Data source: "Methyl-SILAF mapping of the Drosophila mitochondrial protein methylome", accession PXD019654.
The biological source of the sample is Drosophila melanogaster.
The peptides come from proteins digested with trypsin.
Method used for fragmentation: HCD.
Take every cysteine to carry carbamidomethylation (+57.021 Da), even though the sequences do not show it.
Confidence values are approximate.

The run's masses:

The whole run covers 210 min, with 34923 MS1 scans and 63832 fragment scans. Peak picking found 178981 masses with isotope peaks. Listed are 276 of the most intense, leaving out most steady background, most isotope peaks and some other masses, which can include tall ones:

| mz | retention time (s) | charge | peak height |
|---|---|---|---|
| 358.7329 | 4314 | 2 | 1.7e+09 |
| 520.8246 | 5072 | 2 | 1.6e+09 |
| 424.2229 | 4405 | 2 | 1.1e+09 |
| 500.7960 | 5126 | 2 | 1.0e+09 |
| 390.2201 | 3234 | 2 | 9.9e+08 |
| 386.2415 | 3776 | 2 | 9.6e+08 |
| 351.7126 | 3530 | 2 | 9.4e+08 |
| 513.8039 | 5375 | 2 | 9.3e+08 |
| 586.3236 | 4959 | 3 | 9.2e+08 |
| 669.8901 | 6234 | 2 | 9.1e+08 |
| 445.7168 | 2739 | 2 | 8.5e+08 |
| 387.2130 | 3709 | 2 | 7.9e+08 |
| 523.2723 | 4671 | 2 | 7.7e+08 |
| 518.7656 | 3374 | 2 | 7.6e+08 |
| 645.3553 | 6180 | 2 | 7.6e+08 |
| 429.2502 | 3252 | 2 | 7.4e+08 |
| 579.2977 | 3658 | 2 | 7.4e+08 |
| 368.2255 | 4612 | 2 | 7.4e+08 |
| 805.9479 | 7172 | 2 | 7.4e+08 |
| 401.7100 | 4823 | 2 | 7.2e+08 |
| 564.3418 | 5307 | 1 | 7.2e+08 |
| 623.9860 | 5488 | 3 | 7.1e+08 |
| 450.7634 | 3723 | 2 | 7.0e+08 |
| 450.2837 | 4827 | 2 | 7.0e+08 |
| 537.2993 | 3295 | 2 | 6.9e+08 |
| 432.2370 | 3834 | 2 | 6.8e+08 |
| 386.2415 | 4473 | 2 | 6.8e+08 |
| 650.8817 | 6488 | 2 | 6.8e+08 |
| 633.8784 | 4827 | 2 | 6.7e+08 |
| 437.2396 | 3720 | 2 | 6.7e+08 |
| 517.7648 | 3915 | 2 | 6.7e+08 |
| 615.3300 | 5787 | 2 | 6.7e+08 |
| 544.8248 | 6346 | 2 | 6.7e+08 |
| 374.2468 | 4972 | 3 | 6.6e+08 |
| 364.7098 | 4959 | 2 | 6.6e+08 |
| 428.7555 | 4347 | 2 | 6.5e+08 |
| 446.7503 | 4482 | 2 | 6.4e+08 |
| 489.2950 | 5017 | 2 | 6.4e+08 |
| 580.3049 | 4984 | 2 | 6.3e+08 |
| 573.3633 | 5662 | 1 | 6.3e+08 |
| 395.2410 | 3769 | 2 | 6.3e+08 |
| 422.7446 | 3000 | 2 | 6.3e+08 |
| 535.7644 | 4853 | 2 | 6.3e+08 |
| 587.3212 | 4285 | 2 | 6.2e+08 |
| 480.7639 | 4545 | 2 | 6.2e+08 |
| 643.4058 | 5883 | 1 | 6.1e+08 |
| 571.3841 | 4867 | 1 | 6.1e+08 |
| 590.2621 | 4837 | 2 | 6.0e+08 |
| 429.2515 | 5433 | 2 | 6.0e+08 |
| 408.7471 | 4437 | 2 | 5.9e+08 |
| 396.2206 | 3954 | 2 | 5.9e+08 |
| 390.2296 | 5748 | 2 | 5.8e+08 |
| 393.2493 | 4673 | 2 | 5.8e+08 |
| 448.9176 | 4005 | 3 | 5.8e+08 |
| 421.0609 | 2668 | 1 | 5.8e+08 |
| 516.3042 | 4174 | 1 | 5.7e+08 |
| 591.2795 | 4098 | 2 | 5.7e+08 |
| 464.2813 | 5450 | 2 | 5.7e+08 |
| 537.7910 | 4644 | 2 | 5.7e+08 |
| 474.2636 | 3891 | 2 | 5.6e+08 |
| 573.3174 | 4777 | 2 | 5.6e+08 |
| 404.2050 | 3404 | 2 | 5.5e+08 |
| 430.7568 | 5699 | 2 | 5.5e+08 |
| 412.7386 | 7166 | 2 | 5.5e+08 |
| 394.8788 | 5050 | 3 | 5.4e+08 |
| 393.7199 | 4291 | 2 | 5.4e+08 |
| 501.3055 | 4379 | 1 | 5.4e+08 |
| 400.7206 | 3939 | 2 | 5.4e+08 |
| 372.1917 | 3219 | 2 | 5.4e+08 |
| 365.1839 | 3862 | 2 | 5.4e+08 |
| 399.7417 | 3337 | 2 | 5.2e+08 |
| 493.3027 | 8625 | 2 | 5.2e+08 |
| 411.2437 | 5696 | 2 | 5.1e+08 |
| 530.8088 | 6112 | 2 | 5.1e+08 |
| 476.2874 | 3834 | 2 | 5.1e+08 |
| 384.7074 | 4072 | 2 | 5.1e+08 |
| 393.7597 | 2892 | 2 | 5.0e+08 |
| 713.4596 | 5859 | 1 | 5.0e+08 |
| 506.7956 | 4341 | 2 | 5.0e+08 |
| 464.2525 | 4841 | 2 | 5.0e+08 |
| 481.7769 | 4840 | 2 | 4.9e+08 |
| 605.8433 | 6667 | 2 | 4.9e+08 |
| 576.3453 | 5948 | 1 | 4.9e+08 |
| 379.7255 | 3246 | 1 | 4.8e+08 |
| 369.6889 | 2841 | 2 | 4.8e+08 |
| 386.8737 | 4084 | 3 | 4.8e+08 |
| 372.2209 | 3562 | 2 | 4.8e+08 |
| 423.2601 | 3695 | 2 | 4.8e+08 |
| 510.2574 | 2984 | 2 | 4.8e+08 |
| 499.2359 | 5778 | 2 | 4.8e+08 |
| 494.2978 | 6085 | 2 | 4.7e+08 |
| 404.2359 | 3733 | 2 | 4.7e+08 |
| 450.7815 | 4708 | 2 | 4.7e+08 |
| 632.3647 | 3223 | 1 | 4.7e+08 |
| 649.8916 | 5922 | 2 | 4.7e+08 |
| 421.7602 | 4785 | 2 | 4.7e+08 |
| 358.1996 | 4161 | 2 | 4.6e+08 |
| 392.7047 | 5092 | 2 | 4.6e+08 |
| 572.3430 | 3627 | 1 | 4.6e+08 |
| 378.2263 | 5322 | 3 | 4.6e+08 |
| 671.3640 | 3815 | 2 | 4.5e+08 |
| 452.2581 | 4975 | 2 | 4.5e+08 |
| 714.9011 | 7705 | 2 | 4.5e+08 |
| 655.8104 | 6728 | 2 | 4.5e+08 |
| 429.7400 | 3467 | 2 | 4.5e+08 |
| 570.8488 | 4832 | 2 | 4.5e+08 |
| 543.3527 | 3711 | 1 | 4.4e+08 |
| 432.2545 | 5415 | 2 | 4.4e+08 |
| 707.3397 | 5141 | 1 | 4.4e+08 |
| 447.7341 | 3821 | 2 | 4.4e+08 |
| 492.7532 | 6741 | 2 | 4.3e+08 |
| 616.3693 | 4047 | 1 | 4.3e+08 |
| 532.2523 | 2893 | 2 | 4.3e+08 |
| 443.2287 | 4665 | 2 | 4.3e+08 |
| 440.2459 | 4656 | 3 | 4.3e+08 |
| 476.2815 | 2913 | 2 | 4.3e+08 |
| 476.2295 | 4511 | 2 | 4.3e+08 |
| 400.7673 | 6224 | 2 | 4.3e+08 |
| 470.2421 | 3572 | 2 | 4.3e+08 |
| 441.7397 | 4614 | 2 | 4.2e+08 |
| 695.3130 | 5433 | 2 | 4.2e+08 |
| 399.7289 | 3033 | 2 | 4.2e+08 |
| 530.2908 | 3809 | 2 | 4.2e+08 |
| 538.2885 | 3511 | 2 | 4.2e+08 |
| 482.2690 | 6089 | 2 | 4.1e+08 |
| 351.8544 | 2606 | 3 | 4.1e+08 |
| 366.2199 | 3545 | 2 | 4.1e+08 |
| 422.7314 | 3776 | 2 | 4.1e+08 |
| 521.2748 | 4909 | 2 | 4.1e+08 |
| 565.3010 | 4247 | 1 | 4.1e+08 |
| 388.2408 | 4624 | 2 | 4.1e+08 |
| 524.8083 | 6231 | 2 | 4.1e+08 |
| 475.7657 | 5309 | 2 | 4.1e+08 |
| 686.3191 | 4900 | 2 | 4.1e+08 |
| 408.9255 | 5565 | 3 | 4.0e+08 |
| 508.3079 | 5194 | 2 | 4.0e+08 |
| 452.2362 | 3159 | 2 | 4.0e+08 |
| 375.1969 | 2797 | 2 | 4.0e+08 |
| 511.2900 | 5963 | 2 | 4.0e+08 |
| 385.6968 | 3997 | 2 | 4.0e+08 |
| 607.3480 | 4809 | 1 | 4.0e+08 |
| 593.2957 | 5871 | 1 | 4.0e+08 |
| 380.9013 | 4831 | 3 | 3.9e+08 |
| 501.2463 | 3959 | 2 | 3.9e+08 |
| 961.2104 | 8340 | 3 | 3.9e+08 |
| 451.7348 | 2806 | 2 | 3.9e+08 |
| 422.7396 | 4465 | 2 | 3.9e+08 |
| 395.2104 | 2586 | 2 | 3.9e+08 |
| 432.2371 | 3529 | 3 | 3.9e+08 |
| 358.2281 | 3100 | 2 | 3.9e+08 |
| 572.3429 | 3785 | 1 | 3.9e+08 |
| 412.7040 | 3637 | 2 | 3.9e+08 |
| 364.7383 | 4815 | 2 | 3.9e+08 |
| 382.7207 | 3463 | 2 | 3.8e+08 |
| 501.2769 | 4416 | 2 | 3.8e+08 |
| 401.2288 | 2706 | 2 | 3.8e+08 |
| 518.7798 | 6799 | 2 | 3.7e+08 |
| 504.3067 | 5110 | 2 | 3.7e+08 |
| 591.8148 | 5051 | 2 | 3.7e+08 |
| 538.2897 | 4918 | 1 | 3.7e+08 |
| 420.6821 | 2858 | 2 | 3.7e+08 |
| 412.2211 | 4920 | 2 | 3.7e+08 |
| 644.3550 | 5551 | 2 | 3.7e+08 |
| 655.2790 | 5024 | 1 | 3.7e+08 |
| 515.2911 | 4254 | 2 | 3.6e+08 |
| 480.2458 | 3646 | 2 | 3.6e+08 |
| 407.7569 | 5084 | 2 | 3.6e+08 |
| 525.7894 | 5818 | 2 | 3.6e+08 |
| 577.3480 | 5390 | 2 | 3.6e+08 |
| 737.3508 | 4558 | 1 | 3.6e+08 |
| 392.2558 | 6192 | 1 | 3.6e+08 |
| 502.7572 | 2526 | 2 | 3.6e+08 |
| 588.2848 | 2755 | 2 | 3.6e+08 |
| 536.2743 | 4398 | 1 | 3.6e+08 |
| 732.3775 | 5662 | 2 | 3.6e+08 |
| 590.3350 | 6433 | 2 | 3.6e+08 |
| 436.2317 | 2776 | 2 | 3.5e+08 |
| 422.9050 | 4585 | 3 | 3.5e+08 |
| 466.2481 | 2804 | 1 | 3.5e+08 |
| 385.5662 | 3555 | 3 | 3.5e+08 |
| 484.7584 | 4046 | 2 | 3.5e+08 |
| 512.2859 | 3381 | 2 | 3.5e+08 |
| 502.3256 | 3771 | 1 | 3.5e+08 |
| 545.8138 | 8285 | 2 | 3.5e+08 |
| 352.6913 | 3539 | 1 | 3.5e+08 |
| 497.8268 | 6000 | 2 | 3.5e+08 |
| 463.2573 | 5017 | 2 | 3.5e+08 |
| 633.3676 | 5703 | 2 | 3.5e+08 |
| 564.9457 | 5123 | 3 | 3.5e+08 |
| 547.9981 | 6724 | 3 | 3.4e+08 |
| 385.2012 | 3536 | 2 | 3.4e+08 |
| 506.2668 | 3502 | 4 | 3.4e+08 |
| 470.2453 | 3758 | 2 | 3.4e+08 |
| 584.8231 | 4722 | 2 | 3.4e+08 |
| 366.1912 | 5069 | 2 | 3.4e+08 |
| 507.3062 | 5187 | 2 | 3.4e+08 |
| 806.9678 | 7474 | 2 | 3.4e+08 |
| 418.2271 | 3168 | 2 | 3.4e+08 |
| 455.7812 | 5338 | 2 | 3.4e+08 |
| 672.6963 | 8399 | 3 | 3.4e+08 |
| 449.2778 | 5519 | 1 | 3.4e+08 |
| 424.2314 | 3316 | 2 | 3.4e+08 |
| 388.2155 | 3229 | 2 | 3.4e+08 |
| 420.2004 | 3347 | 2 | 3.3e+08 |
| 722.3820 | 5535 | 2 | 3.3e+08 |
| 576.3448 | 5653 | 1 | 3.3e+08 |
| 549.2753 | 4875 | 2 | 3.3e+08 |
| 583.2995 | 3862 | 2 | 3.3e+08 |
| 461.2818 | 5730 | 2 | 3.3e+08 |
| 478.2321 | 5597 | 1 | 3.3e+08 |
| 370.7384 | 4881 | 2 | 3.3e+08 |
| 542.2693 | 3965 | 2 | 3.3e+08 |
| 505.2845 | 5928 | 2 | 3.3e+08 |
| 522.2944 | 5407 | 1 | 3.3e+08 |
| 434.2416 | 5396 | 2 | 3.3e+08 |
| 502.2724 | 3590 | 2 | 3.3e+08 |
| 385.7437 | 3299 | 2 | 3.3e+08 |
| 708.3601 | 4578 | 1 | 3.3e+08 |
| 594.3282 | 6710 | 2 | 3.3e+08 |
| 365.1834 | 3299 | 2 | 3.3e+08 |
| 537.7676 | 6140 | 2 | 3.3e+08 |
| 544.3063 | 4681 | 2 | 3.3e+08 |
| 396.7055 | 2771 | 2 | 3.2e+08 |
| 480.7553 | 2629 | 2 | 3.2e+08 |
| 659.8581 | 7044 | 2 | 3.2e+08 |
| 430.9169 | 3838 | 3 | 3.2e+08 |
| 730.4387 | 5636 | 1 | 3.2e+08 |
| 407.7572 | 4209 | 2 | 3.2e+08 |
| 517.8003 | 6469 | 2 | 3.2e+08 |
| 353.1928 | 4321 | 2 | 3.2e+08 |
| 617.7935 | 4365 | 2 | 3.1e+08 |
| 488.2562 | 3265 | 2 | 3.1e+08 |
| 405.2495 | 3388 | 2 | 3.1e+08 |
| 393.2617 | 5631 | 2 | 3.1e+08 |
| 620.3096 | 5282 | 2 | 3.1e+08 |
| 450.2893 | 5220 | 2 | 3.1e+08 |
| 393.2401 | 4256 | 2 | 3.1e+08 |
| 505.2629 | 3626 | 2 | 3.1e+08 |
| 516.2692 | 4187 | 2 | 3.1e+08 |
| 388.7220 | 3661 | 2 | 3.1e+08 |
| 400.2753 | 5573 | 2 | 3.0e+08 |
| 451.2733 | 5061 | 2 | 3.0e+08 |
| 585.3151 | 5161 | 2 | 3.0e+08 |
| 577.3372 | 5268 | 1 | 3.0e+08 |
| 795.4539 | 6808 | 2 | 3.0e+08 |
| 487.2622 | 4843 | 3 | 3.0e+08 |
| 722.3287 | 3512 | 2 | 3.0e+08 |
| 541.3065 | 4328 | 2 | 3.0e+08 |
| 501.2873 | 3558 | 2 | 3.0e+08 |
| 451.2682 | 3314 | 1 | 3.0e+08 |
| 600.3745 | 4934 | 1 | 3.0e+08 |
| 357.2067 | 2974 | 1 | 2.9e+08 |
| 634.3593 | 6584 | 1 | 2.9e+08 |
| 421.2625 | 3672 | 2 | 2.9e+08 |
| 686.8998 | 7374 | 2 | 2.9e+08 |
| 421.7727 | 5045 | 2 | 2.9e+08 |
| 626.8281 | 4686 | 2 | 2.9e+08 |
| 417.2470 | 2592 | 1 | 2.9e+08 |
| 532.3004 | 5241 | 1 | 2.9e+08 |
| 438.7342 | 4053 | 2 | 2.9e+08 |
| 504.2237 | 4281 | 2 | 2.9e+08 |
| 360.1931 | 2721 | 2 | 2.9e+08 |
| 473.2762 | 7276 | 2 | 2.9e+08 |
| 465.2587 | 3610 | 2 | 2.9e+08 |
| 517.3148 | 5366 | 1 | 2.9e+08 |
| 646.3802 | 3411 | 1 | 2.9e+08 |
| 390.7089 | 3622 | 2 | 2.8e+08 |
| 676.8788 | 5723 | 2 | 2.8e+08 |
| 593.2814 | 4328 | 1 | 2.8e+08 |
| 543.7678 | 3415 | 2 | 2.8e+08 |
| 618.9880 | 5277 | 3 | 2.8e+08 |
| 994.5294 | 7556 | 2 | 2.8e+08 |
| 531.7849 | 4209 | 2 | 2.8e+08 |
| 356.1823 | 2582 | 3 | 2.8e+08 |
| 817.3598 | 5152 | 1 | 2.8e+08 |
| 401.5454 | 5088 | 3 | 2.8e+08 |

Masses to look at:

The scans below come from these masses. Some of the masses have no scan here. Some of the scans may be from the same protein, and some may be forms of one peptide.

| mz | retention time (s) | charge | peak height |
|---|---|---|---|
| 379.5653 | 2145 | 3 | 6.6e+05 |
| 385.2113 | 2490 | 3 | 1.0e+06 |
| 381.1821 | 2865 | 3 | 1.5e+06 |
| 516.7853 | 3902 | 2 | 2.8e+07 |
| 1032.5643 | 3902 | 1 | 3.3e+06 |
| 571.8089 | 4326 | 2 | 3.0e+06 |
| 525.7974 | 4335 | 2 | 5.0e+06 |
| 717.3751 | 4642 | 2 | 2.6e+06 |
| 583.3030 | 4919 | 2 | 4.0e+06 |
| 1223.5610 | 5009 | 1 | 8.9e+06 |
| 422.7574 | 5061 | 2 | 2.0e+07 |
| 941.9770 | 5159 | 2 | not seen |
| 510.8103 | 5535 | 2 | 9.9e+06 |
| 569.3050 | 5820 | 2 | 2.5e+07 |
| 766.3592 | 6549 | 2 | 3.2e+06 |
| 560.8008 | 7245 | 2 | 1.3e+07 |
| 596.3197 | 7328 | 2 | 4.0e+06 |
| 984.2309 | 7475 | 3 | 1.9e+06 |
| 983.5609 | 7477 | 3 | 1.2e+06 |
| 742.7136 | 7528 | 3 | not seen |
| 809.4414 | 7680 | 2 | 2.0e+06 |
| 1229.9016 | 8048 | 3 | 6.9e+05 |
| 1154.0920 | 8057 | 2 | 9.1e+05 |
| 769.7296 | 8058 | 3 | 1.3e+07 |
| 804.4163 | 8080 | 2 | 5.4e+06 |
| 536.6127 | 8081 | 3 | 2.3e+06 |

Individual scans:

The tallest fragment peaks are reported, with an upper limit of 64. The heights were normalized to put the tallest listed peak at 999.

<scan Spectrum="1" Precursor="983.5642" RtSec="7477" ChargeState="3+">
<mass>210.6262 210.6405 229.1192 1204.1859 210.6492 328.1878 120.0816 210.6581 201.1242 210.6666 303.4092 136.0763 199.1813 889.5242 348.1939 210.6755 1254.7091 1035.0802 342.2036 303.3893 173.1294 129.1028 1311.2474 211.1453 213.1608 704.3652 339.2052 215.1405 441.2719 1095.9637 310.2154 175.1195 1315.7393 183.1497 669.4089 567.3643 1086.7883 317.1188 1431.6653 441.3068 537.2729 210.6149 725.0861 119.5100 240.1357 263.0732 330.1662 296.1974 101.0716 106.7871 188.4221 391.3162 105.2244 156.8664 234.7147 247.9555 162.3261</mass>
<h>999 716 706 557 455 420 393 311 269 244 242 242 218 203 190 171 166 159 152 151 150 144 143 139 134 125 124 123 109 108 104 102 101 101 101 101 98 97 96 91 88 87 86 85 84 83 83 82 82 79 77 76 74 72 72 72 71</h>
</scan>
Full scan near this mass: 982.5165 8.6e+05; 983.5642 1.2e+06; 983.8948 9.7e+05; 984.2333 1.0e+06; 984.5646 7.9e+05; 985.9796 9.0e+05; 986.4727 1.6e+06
Candidate peptides:
1) VEVITPAAVYQPPPPRPIIEVDVVPPR - 90%
Labelled peaks: 175.1195 is y1; 567.3643 is y5; 889.5242 is y16++; 1035.0802 is y18++; 1204.1859 is y22++; 1254.7091 is y23++; 1311.2474 is y24++; 229.1192 is b2; 328.1878 is b3; 441.2719 is b4; 201.1242 is a2; 240.1357 is internal-PAA; 296.1974 is internal-VVP; 339.2052 is internal-PAAV; 342.2036 is internal-EVI; 101.0716 is Imm-Q; 136.0763 is Imm-Y

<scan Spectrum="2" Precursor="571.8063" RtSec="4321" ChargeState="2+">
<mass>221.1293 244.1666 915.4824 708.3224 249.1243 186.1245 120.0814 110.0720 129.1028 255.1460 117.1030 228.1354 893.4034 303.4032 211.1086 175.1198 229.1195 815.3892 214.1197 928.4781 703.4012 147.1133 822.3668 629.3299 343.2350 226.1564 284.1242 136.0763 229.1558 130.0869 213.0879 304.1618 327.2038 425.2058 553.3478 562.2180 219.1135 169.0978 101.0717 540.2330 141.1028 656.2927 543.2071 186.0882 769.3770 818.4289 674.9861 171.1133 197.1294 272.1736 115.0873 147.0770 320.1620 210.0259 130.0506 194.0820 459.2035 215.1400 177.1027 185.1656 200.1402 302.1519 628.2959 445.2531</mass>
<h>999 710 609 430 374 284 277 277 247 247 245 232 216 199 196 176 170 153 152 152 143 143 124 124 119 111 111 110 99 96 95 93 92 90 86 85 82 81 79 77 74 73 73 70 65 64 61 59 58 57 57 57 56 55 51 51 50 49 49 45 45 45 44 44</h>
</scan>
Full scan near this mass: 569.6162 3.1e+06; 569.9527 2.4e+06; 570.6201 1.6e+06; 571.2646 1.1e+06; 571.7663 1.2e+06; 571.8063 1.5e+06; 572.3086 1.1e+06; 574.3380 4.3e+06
Candidate peptides:
1) VQPDSQDLLK - 90%
Labelled peaks: 147.1133 is y1; 703.4012 is y6; 818.4289 is y7; 915.4824 is y8; 228.1354 is b2; 129.1028 is y1-H2O; 130.0869 is y1-NH3; 211.1086 is b2-NH3; 200.1402 is a2; 101.0717 is Imm-Q

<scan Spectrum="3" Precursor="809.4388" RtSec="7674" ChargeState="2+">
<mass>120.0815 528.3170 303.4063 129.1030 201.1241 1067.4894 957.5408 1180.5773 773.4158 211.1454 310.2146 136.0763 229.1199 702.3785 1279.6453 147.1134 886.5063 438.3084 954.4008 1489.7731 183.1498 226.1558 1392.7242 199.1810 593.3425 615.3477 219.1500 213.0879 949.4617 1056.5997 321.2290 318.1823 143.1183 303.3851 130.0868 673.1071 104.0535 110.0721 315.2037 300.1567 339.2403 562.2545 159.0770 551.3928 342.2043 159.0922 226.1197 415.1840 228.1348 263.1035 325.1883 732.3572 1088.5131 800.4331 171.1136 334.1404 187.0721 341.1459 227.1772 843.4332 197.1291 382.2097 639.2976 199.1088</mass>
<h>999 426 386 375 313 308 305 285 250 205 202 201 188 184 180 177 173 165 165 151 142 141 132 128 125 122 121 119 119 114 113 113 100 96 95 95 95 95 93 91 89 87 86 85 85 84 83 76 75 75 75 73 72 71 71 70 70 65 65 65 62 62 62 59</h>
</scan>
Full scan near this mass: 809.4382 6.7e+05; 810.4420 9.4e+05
Candidate peptides:
1) DIADFVALASSPGVQK - 90%
Labelled peaks: 147.1134 is y1; 528.3170 is y5; 615.3477 is y6; 702.3785 is y7; 773.4158 is y8; 886.5063 is y9; 957.5408 is y10; 1056.5997 is y11; 229.1199 is b2; 300.1567 is b3; 415.1840 is b4; 562.2545 is b5; 732.3572 is b7; 129.1030 is y1-H2O; 130.0868 is y1-NH3; 593.3425 is y12-H2O++; 201.1241 is a2; 800.4331 is precursor-H2O++; 143.1183 is internal-VA-CO; 159.0770 is internal-AS; 171.1136 is internal-VA; 187.0721 is internal-AD; 228.1348 is internal-VQ; 263.1035 is internal-DF; 318.1823 is internal-FVA; 334.1404 is internal-ADF; 382.2097 is internal-PGVQ; 120.0815 is Imm-F

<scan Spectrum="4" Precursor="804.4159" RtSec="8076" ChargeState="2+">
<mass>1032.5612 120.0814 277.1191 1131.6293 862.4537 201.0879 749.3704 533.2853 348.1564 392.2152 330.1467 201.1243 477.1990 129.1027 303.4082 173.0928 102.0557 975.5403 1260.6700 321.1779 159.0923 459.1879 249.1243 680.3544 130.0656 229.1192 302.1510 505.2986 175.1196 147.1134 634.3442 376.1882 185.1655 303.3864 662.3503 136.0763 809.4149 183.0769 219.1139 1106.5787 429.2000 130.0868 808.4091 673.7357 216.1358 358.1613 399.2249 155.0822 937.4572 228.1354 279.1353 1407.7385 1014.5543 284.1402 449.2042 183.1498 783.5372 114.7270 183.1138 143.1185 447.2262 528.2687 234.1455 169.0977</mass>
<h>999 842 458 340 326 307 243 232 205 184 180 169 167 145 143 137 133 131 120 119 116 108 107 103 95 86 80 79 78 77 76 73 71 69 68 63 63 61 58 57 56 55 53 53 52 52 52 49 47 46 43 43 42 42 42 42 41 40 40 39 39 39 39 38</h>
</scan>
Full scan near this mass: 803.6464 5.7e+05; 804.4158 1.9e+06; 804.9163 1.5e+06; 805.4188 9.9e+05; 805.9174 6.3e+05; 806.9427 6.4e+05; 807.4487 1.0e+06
Candidate peptides:
1) EAFEVGLIDEIASSK - 99%
Labelled peaks: 147.1134 is y1; 234.1455 is y2; 321.1779 is y3; 392.2152 is y4; 505.2986 is y5; 634.3442 is y6; 749.3704 is y7; 862.4537 is y8; 975.5403 is y9; 1032.5612 is y10; 1131.6293 is y11; 1260.6700 is y12; 1407.7385 is y13; 201.0879 is b2; 348.1564 is b3; 477.1990 is b4; 129.1027 is y1-H2O; 130.0868 is y1-NH3; 216.1358 is y2-H2O; 1014.5543 is y10-H2O; 183.0769 is b2-H2O; 330.1467 is b3-H2O; 459.1879 is b4-H2O; 102.0557 is a1; 173.0928 is a2; 449.2042 is a4; 201.1243 is internal-EV-CO; 219.1139 is internal-AF; 229.1192 is internal-EV; 249.1243 is internal-FE-CO; 277.1191 is internal-FE; 358.1613 is internal-IDE; 376.1882 is internal-FEV; 399.2249 is internal-EVGL; 429.2000 is internal-DEIA; 447.2262 is internal-AFEV; 120.0814 is Imm-F

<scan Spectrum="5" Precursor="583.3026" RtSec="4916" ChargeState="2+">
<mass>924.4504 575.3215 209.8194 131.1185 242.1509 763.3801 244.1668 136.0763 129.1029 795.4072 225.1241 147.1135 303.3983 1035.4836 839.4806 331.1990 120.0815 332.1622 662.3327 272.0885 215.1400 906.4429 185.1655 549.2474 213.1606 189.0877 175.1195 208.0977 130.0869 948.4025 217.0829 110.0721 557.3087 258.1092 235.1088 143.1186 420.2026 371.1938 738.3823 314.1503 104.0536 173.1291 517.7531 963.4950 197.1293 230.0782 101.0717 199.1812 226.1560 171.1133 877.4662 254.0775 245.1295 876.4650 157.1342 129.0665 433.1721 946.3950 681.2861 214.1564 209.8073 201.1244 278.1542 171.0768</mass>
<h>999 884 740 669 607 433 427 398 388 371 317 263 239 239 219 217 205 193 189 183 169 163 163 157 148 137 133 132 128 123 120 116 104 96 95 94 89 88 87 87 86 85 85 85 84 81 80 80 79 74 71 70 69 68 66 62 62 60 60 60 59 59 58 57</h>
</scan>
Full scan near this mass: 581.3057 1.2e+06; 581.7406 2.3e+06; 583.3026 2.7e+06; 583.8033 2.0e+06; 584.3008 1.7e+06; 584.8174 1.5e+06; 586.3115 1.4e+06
Candidate peptides:
1) LQEGYPFSPK - 99%
Labelled peaks: 147.1135 is y1; 244.1668 is y2; 331.1990 is y3; 575.3215 is y5; 738.3823 is y6; 795.4072 is y7; 924.4504 is y8; 242.1509 is b2; 371.1938 is b3; 129.1029 is y1-H2O; 130.0869 is y1-NH3; 226.1560 is y2-H2O; 557.3087 is y5-H2O; 906.4429 is y8-H2O; 1035.4836 is y9-NH3; 517.7531 is y9-H2O++; 225.1241 is b2-NH3; 214.1564 is a2; 235.1088 is internal-FS; 245.1295 is internal-PF; 258.1092 is internal-QE; 314.1503 is internal-PFS-H2O; 332.1622 is internal-PFS; 101.0717 is Imm-Q; 120.0815 is Imm-F; 136.0763 is Imm-Y

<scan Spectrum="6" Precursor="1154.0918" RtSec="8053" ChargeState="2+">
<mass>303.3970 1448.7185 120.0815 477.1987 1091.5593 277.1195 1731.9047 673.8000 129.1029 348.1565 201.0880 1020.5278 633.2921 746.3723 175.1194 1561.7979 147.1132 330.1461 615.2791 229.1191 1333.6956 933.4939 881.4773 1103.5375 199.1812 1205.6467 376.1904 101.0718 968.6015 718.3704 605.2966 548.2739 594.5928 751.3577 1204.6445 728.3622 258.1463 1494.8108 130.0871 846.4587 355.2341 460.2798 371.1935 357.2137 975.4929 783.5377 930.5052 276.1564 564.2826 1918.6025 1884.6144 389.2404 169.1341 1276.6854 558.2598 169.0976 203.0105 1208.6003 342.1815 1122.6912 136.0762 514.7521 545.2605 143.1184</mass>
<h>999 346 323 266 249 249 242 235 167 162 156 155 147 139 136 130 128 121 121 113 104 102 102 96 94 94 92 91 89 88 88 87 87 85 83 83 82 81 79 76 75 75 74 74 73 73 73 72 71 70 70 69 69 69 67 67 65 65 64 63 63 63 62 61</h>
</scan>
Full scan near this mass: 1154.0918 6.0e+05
Against scan 4, the neutral mass is about 699.35 Da heavier. The peaks in common include that scan's b2, b3, b4 and y1. Shifted by that mass: scan 4's y2 to 933.4939 (y8 here), y3 to 1020.5278 (y9 here), y4 to 1091.5593 (y10 here), y5 to 1204.6445 (y11 here), y6 to 1333.6956 (y12 here).
Candidate peptides:
1) EAFEVGLIDEIASSKEEALEK - 99%
Labelled peaks: 147.1132 is y1; 276.1564 is y2; 389.2404 is y3; 460.2798 is y4; 718.3704 is y6; 846.4587 is y7; 933.4939 is y8; 1020.5278 is y9; 1091.5593 is y10; 1204.6445 is y11; 1333.6956 is y12; 1448.7185 is y13; 1561.7979 is y14; 1731.9047 is y16; 201.0880 is b2; 348.1565 is b3; 477.1987 is b4; 633.2921 is b6; 746.3723 is b7; 1103.5375 is b10; 129.1029 is y1-H2O; 130.0871 is y1-NH3; 258.1463 is y2-H2O; 330.1461 is b3-H2O; 558.2598 is b5-H2O; 615.2791 is b6-H2O; 728.3622 is b7-H2O; 605.2966 is a6; 229.1191 is internal-EV; 277.1195 is internal-FE; 376.1904 is internal-FEV; 120.0815 is Imm-F; 1205.6467 is y11 13C

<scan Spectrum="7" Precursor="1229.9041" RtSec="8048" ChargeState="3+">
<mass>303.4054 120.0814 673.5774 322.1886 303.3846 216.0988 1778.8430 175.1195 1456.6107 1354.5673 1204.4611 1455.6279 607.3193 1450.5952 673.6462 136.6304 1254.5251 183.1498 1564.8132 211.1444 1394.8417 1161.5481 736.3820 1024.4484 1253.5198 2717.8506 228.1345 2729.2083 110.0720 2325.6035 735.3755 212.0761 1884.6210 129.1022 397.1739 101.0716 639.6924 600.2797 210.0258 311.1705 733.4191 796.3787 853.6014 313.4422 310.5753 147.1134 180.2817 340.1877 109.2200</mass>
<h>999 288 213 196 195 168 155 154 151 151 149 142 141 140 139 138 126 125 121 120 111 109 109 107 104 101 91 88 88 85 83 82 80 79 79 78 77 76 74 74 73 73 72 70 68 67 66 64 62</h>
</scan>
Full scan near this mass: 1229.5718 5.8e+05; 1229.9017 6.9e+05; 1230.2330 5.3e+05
Candidate peptides:
1) AIHDYMDDQDFVQINTPLLTTNDCEGAGEVFR as its M+3 isotope - 85%
Labelled peaks: 175.1195 is y1; 607.3193 is y5; 735.3755 is y7; 1024.4484 is y9; 1253.5198 is y11; 1354.5673 is y12; 1455.6279 is y13; 1778.8430 is y16; 322.1886 is b3; 600.2797 is b5; 1204.4611 is b10; 1450.5952 is b12; 101.0716 is Imm-Q; 110.0720 is Imm-H; 120.0814 is Imm-F; 736.3820 is y7 13C; 1254.5251 is y11 13C

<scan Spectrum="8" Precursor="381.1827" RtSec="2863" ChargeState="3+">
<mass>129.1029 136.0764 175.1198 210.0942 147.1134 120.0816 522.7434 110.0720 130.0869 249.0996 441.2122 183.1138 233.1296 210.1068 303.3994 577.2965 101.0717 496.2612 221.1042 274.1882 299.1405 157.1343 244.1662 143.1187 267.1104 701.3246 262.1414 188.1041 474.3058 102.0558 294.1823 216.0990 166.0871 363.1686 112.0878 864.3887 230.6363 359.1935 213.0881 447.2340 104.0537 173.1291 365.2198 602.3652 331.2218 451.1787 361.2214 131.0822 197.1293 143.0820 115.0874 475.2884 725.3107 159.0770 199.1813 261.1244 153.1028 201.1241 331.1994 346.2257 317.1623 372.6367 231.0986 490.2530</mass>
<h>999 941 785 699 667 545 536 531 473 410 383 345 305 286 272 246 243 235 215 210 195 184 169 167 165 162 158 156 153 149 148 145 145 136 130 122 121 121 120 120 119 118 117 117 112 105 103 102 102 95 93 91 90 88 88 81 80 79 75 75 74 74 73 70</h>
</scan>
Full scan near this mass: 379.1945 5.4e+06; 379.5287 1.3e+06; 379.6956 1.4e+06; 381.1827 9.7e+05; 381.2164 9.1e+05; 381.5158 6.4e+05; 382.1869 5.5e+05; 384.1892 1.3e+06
Candidate peptides:
1) PYYEEERR - 85%
Labelled peaks: 175.1198 is y1; 331.2218 is y2; 230.6363 is y3++; 441.2122 is y6++; 522.7434 is y7++; 261.1244 is b2; 701.3246 is y5-NH3; 864.3887 is y6-NH3; 233.1296 is a2; 102.0558 is Imm-E; 112.0878 is Imm-R-NH3; 136.0764 is Imm-Y

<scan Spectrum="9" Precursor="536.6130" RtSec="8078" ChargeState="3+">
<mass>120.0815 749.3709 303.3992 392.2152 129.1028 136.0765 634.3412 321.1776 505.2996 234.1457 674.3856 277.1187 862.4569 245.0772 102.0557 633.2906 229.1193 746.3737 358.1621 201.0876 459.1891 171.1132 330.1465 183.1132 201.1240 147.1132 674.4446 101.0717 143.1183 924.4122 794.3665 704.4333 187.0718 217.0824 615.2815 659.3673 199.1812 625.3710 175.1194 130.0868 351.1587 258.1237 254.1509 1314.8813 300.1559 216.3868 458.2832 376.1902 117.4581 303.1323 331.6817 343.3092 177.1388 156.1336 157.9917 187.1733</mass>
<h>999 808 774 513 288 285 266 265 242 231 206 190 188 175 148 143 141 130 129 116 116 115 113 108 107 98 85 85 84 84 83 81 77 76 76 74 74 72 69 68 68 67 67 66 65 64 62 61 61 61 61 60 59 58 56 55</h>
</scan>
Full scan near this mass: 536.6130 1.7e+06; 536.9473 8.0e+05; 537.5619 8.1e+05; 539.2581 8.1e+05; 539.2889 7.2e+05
Same neutral mass as scan 4, in a different charge state and at about the same time. Shared peaks include scan 4's y1, y2, y3, y4, y5, y6, y7 and y8.
Candidate peptides:
1) EAFEVGLIDEIASSK - 99%
Labelled peaks: 147.1132 is y1; 234.1457 is y2; 321.1776 is y3; 392.2152 is y4; 505.2996 is y5; 634.3412 is y6; 749.3709 is y7; 862.4569 is y8; 201.0876 is b2; 633.2906 is b6; 746.3737 is b7; 129.1028 is y1-H2O; 130.0868 is y1-NH3; 330.1465 is b3-H2O; 459.1891 is b4-H2O; 615.2815 is b6-H2O; 102.0557 is a1; 143.1183 is internal-GL-CO; 171.1132 is internal-GL; 201.1240 is internal-EV-CO; 217.0824 is internal-DE-CO; 229.1193 is internal-EV; 245.0772 is internal-DE; 277.1187 is internal-FE; 358.1621 is internal-IDE; 376.1902 is internal-FEV; 120.0815 is Imm-F

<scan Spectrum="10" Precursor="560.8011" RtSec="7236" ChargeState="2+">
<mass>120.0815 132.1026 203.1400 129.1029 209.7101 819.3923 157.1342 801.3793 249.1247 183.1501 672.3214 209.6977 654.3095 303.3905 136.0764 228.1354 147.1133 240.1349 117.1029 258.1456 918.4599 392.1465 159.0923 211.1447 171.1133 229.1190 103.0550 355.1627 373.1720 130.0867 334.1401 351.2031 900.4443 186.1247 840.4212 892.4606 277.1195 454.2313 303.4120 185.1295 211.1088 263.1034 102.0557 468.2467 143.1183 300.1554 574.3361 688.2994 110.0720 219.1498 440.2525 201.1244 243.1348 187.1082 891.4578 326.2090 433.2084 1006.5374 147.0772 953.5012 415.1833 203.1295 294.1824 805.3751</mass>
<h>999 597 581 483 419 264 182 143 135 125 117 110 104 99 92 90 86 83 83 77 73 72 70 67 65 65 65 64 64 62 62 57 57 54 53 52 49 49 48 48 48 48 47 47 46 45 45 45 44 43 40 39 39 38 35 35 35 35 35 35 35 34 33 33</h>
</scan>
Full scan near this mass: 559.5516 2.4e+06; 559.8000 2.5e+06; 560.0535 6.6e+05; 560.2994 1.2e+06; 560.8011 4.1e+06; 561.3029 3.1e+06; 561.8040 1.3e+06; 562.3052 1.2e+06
Candidate peptides:
1) EKDIADFVAL - 99%
Labelled peaks: 132.1026 is y1; 203.1400 is y2; 258.1456 is b2; 373.1720 is b3; 672.3214 is b6; 819.3923 is b7; 918.4599 is b8; 185.1295 is y2-H2O; 240.1349 is b2-H2O; 355.1627 is b3-H2O; 468.2467 is b4-H2O; 654.3095 is b6-H2O; 801.3793 is b7-H2O; 900.4443 is b8-H2O; 102.0557 is a1; 143.1183 is internal-VA-CO; 171.1133 is internal-VA; 201.1244 is internal-DI-CO; 229.1190 is internal-DI; 263.1034 is internal-DF; 300.1554 is internal-DIA; 334.1401 is internal-ADF; 415.1833 is internal-DIAD; 433.2084 is internal-ADFV; 120.0815 is Imm-F

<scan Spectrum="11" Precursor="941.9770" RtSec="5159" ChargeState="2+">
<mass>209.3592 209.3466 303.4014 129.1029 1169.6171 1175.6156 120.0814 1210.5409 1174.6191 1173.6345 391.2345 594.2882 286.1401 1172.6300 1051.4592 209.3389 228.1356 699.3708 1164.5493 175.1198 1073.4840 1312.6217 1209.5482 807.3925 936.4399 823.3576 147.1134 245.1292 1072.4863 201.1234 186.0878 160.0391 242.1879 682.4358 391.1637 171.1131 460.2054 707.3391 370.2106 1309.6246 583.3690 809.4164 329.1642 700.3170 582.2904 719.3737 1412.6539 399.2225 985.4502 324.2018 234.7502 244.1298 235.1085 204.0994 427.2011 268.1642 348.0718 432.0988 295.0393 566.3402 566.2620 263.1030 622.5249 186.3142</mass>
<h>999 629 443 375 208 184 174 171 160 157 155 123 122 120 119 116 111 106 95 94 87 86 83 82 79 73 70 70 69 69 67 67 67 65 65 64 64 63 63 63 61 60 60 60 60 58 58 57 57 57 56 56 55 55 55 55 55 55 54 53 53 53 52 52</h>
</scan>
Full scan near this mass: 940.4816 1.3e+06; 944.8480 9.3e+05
Candidate peptides:
1) LKNNTFLDINDGSTSSR as its M+1 isotope - 85%
2) LKNN[+0.9840]TFLDINDGSTSSR - 5%
Labelled peaks for the first candidate: 175.1198 is y1; 594.2882 is y6; 823.3576 is y8; 936.4399 is y9; 1051.4592 is y10; 1164.5493 is y11; 1412.6539 is y13; 242.1879 is b2; 1173.6345 is b10; 245.1292 is y2-NH3; 460.2054 is y9-NH3++; 120.0814 is Imm-F

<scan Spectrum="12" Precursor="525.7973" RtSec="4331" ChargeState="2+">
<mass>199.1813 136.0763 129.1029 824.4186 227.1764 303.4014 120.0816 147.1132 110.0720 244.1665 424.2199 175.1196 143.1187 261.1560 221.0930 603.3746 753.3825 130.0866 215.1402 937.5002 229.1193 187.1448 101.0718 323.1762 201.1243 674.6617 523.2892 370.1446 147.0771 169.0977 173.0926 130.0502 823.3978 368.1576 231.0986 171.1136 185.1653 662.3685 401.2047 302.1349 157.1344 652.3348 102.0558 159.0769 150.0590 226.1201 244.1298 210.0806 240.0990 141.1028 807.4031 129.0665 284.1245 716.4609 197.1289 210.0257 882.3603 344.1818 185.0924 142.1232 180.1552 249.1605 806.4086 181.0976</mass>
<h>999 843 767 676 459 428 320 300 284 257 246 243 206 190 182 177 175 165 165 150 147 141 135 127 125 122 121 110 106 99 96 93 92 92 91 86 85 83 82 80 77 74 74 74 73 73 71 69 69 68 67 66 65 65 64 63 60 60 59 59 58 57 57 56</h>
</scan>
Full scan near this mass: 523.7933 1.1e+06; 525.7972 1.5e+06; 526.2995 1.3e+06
Candidate peptides:
1) LLATEVYNK - 99%
Labelled peaks: 147.1132 is y1; 261.1560 is y2; 424.2199 is y3; 523.2892 is y4; 652.3348 is y5; 753.3825 is y6; 824.4186 is y7; 937.5002 is y8; 227.1764 is b2; 129.1029 is y1-H2O; 130.0866 is y1-NH3; 244.1298 is y2-NH3; 806.4086 is y7-H2O; 199.1813 is a2; 173.0926 is internal-AT; 201.1243 is internal-EV-CO; 229.1193 is internal-EV; 231.0986 is internal-TE; 284.1245 is internal-ATE-H2O; 302.1349 is internal-ATE; 401.2047 is internal-ATEV; 102.0558 is Imm-E; 136.0763 is Imm-Y

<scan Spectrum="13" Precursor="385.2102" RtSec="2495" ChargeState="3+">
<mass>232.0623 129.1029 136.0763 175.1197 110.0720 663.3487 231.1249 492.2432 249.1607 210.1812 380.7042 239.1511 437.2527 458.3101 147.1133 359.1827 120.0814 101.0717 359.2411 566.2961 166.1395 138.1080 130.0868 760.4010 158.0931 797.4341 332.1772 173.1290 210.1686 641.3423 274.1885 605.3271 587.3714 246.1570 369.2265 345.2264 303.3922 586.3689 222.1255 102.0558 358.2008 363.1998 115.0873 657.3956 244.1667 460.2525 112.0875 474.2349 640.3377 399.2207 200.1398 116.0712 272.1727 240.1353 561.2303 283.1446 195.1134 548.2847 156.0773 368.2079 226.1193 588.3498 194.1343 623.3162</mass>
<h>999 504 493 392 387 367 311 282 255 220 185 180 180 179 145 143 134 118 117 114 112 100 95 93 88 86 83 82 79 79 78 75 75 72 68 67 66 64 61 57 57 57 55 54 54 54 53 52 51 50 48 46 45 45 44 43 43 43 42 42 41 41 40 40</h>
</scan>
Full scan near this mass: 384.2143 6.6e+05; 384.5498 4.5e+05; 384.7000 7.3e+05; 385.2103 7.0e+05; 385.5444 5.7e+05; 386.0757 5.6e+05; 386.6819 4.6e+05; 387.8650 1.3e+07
Candidate peptides:
1) QKHPPEYVR - 99%
Labelled peaks: 175.1197 is y1; 274.1885 is y2; 437.2527 is y3; 566.2961 is y4; 663.3487 is y5; 332.1772 is y5++; 760.4010 is y6; 380.7042 is y6++; 158.0931 is y1-NH3; 548.2847 is y4-H2O; 239.1511 is b2-H2O; 240.1353 is b2-NH3; 101.0717 is a1; 102.0558 is Imm-E; 110.0720 is Imm-H; 112.0875 is Imm-R-NH3; 136.0763 is Imm-Y

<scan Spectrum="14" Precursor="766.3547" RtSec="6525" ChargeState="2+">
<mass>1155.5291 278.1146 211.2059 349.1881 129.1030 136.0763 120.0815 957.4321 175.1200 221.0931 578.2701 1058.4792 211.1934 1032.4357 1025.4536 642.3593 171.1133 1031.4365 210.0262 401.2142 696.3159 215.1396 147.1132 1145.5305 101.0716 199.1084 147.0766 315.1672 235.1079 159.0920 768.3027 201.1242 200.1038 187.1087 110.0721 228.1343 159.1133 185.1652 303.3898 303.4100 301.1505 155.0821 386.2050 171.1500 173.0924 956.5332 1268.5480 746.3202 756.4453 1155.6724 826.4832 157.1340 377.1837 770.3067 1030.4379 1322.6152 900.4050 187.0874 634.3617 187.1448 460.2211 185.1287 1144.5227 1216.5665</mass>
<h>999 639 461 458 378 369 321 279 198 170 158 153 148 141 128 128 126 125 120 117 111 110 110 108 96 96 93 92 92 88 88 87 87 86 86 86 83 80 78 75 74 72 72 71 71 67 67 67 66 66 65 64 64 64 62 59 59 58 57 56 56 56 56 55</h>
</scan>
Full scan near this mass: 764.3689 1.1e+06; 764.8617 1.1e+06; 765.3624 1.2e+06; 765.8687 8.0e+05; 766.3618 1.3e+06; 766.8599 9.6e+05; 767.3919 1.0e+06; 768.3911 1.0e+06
Candidate peptides:
1) YGGVPTGGFGMGFER - 99%
Labelled peaks: 175.1200 is y1; 696.3159 is y6; 900.4050 is y8; 957.4321 is y9; 1058.4792 is y10; 1155.5291 is y11; 578.2701 is y11++; 221.0931 is b2; 278.1146 is b3; 377.1837 is b4; 349.1881 is a4; 460.2211 is internal-PTGGF; 120.0815 is Imm-F; 136.0763 is Imm-Y

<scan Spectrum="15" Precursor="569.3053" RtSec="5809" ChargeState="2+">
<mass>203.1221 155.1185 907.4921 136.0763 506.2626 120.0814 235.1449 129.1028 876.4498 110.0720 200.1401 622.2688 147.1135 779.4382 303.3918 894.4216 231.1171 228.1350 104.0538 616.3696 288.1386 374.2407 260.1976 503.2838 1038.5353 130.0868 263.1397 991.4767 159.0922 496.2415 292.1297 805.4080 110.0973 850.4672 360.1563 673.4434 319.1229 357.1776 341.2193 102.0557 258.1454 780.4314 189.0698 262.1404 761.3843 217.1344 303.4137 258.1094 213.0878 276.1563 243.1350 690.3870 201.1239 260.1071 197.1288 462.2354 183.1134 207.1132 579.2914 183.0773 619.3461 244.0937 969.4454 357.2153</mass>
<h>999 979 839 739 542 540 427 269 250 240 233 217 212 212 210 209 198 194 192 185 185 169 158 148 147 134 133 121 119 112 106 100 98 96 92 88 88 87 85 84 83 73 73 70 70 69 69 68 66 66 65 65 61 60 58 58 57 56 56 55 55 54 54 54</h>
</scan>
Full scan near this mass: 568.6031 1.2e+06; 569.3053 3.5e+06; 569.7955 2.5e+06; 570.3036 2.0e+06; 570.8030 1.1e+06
Candidate peptides:
1) VMGAYLENLK - 99%
Labelled peaks: 147.1135 is y1; 260.1976 is y2; 374.2407 is y3; 503.2838 is y4; 616.3696 is y5; 779.4382 is y6; 850.4672 is y7; 907.4921 is y8; 1038.5353 is y9; 231.1171 is b2; 288.1386 is b3; 129.1028 is y1-H2O; 130.0868 is y1-NH3; 357.2153 is y3-NH3; 203.1221 is a2; 189.0698 is internal-MG; 200.1401 is internal-NL-CO; 228.1350 is internal-NL; 243.1350 is internal-LE; 244.0937 is internal-EN; 260.1071 is internal-MGA; 292.1297 is internal-GAY; 357.1776 is internal-LEN; 102.0557 is Imm-E; 104.0538 is Imm-M; 136.0763 is Imm-Y

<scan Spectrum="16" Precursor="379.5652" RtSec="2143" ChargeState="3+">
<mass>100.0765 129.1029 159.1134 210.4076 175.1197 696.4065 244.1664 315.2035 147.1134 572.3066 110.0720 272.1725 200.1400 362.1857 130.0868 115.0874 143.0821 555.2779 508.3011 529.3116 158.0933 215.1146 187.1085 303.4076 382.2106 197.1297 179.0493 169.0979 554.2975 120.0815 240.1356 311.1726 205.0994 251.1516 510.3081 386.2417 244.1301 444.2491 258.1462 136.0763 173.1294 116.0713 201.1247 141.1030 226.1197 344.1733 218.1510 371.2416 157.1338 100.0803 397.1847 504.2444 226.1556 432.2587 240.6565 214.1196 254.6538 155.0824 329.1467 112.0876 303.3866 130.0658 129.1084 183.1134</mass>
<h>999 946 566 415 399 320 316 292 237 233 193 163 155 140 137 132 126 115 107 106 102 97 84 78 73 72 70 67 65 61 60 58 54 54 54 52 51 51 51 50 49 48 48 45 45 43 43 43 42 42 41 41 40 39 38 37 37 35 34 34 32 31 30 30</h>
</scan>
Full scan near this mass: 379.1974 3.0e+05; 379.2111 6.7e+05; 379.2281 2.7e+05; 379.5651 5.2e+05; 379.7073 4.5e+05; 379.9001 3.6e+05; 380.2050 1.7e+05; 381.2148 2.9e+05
Candidate peptides:
1) RITHVKEPR as its M+1 isotope - 55%
Labelled peaks: 175.1197 is y1; 272.1725 is y2; 529.3116 is y4; 371.2416 is b3; 508.3011 is b4; 254.6538 is b4++; 158.0933 is y1-NH3; 110.0720 is Imm-H; 112.0876 is Imm-R-NH3

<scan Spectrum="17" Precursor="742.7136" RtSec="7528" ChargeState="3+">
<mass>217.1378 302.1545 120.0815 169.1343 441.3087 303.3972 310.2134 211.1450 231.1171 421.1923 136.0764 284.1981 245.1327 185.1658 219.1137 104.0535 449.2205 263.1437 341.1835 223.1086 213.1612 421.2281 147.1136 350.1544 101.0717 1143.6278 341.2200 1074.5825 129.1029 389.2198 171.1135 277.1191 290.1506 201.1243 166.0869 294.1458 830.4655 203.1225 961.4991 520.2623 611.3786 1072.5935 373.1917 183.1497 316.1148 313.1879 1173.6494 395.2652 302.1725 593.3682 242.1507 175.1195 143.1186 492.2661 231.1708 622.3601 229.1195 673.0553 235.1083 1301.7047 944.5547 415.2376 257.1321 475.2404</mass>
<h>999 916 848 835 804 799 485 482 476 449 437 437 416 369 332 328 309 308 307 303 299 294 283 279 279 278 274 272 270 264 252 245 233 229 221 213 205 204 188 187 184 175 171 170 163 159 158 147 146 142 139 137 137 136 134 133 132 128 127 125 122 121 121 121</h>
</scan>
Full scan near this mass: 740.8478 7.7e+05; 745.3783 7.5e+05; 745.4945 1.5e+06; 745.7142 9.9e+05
Candidate peptides:
1) IMSYDEALQVLQENKDSLK as its M+2 isotope - 90%
Labelled peaks: 147.1136 is y1; 961.4991 is y8; 1074.5825 is y9; 1173.6494 is y10; 1301.7047 is y11; 245.1327 is b2; 129.1029 is y1-H2O; 217.1378 is a2; 101.0717 is Imm-Q; 104.0535 is Imm-M; 136.0764 is Imm-Y

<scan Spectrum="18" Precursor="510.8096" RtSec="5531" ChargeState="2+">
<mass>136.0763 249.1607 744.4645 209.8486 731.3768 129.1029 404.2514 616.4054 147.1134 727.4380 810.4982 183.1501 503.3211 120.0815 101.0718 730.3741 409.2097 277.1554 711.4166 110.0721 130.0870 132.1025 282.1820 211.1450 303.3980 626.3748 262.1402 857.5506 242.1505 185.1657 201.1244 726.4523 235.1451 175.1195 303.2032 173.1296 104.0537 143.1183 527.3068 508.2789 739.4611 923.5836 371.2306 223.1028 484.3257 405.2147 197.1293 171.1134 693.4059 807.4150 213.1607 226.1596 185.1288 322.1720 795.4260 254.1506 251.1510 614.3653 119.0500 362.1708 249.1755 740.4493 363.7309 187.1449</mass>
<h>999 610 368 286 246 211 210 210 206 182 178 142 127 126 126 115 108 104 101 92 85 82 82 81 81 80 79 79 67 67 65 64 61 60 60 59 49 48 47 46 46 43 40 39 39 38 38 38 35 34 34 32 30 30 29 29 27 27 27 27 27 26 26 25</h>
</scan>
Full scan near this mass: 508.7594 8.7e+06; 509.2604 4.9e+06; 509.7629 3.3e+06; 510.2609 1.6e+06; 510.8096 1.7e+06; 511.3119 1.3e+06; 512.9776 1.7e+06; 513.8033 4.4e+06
Candidate peptides:
1) YLQLVTGVK - 99%
Labelled peaks: 147.1134 is y1; 303.2032 is y3; 404.2514 is y4; 503.3211 is y5; 616.4054 is y6; 744.4645 is y7; 857.5506 is y8; 277.1554 is b2; 405.2147 is b3; 129.1029 is y1-H2O; 130.0870 is y1-NH3; 726.4523 is y7-H2O; 727.4380 is y7-NH3; 363.7309 is y7-H2O++; 249.1607 is a2; 173.1296 is internal-VT-CO; 185.1657 is internal-LV-CO; 201.1244 is internal-VT; 213.1607 is internal-LV; 242.1505 is internal-LQ; 371.2306 is internal-LVTG; 101.0718 is Imm-Q; 136.0763 is Imm-Y

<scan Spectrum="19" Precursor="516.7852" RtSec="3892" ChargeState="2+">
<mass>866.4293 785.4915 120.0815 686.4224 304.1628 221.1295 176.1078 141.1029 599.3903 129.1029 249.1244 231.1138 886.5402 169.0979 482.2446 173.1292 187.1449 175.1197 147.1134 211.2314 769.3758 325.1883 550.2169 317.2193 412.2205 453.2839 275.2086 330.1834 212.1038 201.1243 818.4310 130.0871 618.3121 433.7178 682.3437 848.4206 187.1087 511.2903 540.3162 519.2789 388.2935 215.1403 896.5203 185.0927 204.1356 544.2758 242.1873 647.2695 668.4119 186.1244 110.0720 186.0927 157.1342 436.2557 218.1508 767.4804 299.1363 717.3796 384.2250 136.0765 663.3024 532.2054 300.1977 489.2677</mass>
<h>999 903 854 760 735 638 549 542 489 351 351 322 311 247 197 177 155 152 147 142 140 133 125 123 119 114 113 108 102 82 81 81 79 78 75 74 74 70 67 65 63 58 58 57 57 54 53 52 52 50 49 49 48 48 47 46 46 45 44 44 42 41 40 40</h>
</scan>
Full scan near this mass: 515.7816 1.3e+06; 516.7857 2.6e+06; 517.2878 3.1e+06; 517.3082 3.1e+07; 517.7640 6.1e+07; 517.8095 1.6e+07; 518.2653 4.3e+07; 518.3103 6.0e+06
Candidate peptides:
1) LTTVEINDK - 85%
Labelled peaks: 147.1134 is y1; 489.2677 is y4; 618.3121 is y5; 717.3796 is y6; 818.4310 is y7; 215.1403 is b2; 129.1029 is y1-H2O; 130.0871 is y1-NH3; 187.1449 is a2
Probably mixed in: APPSYSDLGK [z=2] - 169.0979 is b2; 204.1356 is y2; 317.2193 is y3; 519.2789 is y5; 682.3437 is y6; 769.3758 is y7; 866.4293 is y8

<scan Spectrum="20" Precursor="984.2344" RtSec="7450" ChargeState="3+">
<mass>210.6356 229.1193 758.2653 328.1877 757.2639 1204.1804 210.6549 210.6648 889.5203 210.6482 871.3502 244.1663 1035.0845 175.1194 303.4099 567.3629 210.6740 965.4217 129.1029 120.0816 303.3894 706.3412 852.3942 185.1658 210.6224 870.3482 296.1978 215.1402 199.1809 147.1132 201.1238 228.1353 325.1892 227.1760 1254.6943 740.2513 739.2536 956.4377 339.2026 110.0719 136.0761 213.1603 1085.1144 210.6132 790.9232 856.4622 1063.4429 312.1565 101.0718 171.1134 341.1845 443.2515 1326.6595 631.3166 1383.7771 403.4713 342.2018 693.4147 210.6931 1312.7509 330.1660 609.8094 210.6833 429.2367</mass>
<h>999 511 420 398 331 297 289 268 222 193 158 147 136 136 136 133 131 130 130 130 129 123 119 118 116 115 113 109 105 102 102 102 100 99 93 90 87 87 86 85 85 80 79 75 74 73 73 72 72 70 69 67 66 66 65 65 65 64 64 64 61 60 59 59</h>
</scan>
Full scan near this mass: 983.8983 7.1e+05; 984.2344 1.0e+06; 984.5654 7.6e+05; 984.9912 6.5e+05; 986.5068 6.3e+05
Candidate peptides:
1) VEVITPAAVYQPPPPRPIIEVDVVPPR as its M+2 isotope - 90%
Labelled peaks: 175.1194 is y1; 567.3629 is y5; 889.5203 is y16++; 1035.0845 is y18++; 1204.1804 is y22++; 1254.6943 is y23++; 229.1193 is b2; 328.1877 is b3; 201.1238 is a2; 296.1978 is internal-VVP; 339.2026 is internal-PAAV; 341.1845 is internal-TPAA; 342.2018 is internal-EVI; 443.2515 is internal-EVIT; 101.0718 is Imm-Q; 136.0761 is Imm-Y

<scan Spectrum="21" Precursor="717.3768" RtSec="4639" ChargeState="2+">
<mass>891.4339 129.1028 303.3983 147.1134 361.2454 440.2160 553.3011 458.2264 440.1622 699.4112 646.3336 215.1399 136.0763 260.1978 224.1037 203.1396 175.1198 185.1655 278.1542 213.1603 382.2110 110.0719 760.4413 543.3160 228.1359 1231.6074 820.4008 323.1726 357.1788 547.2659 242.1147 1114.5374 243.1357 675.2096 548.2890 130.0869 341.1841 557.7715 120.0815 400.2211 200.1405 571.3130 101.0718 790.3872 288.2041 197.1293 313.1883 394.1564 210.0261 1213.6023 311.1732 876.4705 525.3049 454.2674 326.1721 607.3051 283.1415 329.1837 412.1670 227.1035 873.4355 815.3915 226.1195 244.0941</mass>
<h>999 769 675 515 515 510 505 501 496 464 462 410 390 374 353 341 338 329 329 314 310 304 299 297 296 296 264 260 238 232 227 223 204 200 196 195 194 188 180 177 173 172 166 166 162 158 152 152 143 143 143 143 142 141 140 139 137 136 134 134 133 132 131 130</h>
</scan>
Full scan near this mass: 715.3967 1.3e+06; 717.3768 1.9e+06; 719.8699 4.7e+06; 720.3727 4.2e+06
Candidate peptides:
1) TPENQHLAPGSVIA - 60%
Labelled peaks: 203.1396 is y2; 543.3160 is y6; 820.4008 is b7; 891.4339 is b8; 1231.6074 is b12; 525.3049 is y6-H2O; 1114.5374 is b11-H2O; 557.7715 is b11-H2O++; 1213.6023 is b12-H2O; 607.3051 is b12-H2O++; 101.0718 is Imm-Q; 110.0719 is Imm-H

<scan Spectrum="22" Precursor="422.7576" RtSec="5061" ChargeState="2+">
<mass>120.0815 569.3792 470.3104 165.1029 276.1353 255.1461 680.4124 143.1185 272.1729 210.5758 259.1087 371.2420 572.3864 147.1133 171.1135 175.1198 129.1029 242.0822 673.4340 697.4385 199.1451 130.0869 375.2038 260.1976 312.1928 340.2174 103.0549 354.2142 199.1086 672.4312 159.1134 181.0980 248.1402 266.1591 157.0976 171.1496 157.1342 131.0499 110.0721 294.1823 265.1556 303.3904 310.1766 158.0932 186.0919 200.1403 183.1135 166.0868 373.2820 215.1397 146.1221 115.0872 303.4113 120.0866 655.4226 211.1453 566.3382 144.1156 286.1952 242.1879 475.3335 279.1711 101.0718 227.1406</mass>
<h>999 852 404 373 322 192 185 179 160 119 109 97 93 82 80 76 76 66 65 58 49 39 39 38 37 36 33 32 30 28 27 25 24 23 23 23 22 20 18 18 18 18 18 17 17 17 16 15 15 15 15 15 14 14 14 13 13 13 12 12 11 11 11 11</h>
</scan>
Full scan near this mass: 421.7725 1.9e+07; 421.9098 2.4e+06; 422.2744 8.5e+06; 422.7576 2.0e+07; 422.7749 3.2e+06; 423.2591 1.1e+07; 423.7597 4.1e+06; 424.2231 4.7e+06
Candidate peptides:
1) FQVVVPR - 99%
Labelled peaks: 175.1198 is y1; 272.1729 is y2; 371.2420 is y3; 470.3104 is y4; 569.3792 is y5; 697.4385 is y6; 276.1353 is b2; 375.2038 is b3; 158.0932 is y1-NH3; 255.1461 is y2-NH3; 354.2142 is y3-NH3; 680.4124 is y6-NH3; 259.1087 is b2-NH3; 248.1402 is a2; 171.1496 is internal-VV-CO; 199.1451 is internal-VV; 101.0718 is Imm-Q; 120.0815 is Imm-F

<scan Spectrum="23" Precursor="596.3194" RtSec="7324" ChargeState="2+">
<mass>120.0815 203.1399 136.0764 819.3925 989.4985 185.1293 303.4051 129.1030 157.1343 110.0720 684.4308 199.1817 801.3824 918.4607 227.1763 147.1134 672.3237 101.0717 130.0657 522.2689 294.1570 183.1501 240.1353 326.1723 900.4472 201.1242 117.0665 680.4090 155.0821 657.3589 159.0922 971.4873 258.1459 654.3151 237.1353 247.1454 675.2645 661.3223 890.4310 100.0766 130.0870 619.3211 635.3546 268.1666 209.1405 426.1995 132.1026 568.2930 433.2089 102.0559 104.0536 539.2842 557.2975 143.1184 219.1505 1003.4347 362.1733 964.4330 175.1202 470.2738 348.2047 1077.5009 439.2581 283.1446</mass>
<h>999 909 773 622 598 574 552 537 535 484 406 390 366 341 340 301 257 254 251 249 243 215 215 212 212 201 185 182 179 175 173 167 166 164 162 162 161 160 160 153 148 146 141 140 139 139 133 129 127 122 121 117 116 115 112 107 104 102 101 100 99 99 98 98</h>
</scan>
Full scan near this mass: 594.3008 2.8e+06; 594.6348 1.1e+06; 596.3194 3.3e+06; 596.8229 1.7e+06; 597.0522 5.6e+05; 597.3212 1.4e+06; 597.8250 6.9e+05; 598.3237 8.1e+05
Compared with scan 10, this peptide measures about 71.04 Da heavier. Recurring here: that scan's b2, b6, b7 and b8. Moved by the same mass: scan 10's y1 to 203.1399 (y2 here).
Candidate peptides:
1) EKDIADFVALA - 98%
Labelled peaks: 203.1399 is y2; 258.1459 is b2; 557.2975 is b5; 672.3237 is b6; 819.3925 is b7; 918.4607 is b8; 989.4985 is b9; 185.1293 is y2-H2O; 240.1353 is b2-H2O; 539.2842 is b5-H2O; 654.3151 is b6-H2O; 801.3824 is b7-H2O; 900.4472 is b8-H2O; 971.4873 is b9-H2O; 102.0559 is a1; 362.1733 is internal-DFV; 433.2089 is internal-ADFV; 120.0815 is Imm-F

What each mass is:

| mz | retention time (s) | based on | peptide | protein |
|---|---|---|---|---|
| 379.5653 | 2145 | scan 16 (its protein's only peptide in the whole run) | RITHVKEPR as its M+1 isotope (uncertain) | Suv3, if the peptide is right (rests on one peptide) |
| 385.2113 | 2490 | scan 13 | QKHPPEYVR | AsnRS-m |
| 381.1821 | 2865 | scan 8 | PYYEEERR | GEO10314p1 (Q9VQW5) |
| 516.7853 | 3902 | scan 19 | LTTVEINDK | Enoyl-CoA delta isomerase 1, mitochondrial (Q9VL67) |
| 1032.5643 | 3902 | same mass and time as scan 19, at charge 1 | LTTVEINDK | Enoyl-CoA delta isomerase 1, mitochondrial (Q9VL67) |
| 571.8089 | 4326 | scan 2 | VQPDSQDLLK | AsnRS-m |
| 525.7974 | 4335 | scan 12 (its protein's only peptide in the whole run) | LLATEVYNK | Suv3 (rests on one peptide) |
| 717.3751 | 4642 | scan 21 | TPENQHLAPGSVIA (uncertain) | AsnRS-m, if the peptide is right |
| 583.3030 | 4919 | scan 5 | LQEGYPFSPK | AsnRS-m |
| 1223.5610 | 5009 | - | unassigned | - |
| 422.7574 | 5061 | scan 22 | FQVVVPR | AsnRS-m |
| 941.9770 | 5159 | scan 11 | LKNNTFLDINDGSTSSR as its M+1 isotope | AsnRS-m |
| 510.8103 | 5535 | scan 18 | YLQLVTGVK | AsnRS-m |
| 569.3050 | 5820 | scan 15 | VMGAYLENLK | Enoyl-CoA delta isomerase 1, mitochondrial (Q9VL67) |
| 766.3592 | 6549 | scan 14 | YGGVPTGGFGMGFER | AsnRS-m |
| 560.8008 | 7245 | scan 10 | EKDIADFVAL | Enoyl-CoA delta isomerase 1, mitochondrial (Q9VL67) |
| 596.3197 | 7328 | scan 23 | EKDIADFVALA | Enoyl-CoA delta isomerase 1, mitochondrial (Q9VL67) |
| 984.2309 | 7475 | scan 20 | VEVITPAAVYQPPPPRPIIEVDVVPPR as its M+2 isotope | GEO10314p1 (Q9VQW5) |
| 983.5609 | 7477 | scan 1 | VEVITPAAVYQPPPPRPIIEVDVVPPR | GEO10314p1 (Q9VQW5) |
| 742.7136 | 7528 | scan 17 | IMSYDEALQVLQENKDSLK as its M+2 isotope | AsnRS-m |
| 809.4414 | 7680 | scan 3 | DIADFVALASSPGVQK | Enoyl-CoA delta isomerase 1, mitochondrial (Q9VL67) |
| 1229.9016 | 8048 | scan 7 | AIHDYMDDQDFVQINTPLLTTNDCEGAGEVFR as its M+3 isotope | AsnRS-m |
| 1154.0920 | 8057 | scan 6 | EAFEVGLIDEIASSKEEALEK | Enoyl-CoA delta isomerase 1, mitochondrial (Q9VL67) |
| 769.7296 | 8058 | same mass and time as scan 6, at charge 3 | EAFEVGLIDEIASSKEEALEK | Enoyl-CoA delta isomerase 1, mitochondrial (Q9VL67) |
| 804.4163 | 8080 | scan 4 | EAFEVGLIDEIASSK | Enoyl-CoA delta isomerase 1, mitochondrial (Q9VL67) |
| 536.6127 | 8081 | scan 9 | EAFEVGLIDEIASSK | Enoyl-CoA delta isomerase 1, mitochondrial (Q9VL67) |

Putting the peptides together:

- Scans 1, 8 and 20: 2 peptides of GEO10314p1 (Dmel\CG15423, Q9VQW5). These scans cover residues 2-9 and 51-77 of its 107 residues.
- Scans 2, 5, 7, 11, 13, 14, 17, 18 and 22: 9 peptides of asparagine--tRNA ligase (AsnRS-m, Q7JZR5). These scans cover residues 39-62, 104-122, 147-188, 308-326 and 420-443 of its 460 residues. Scan 21 may belong here too.
- Scans 3, 4, 6, 9, 10, 15, 19 and 23: 7 peptides of Enoyl-CoA delta isomerase 1, mitochondrial (Dmel\CG4594, Q9VL67). These scans cover residues 25-33, 192-212 and 248-275 of its 280 residues.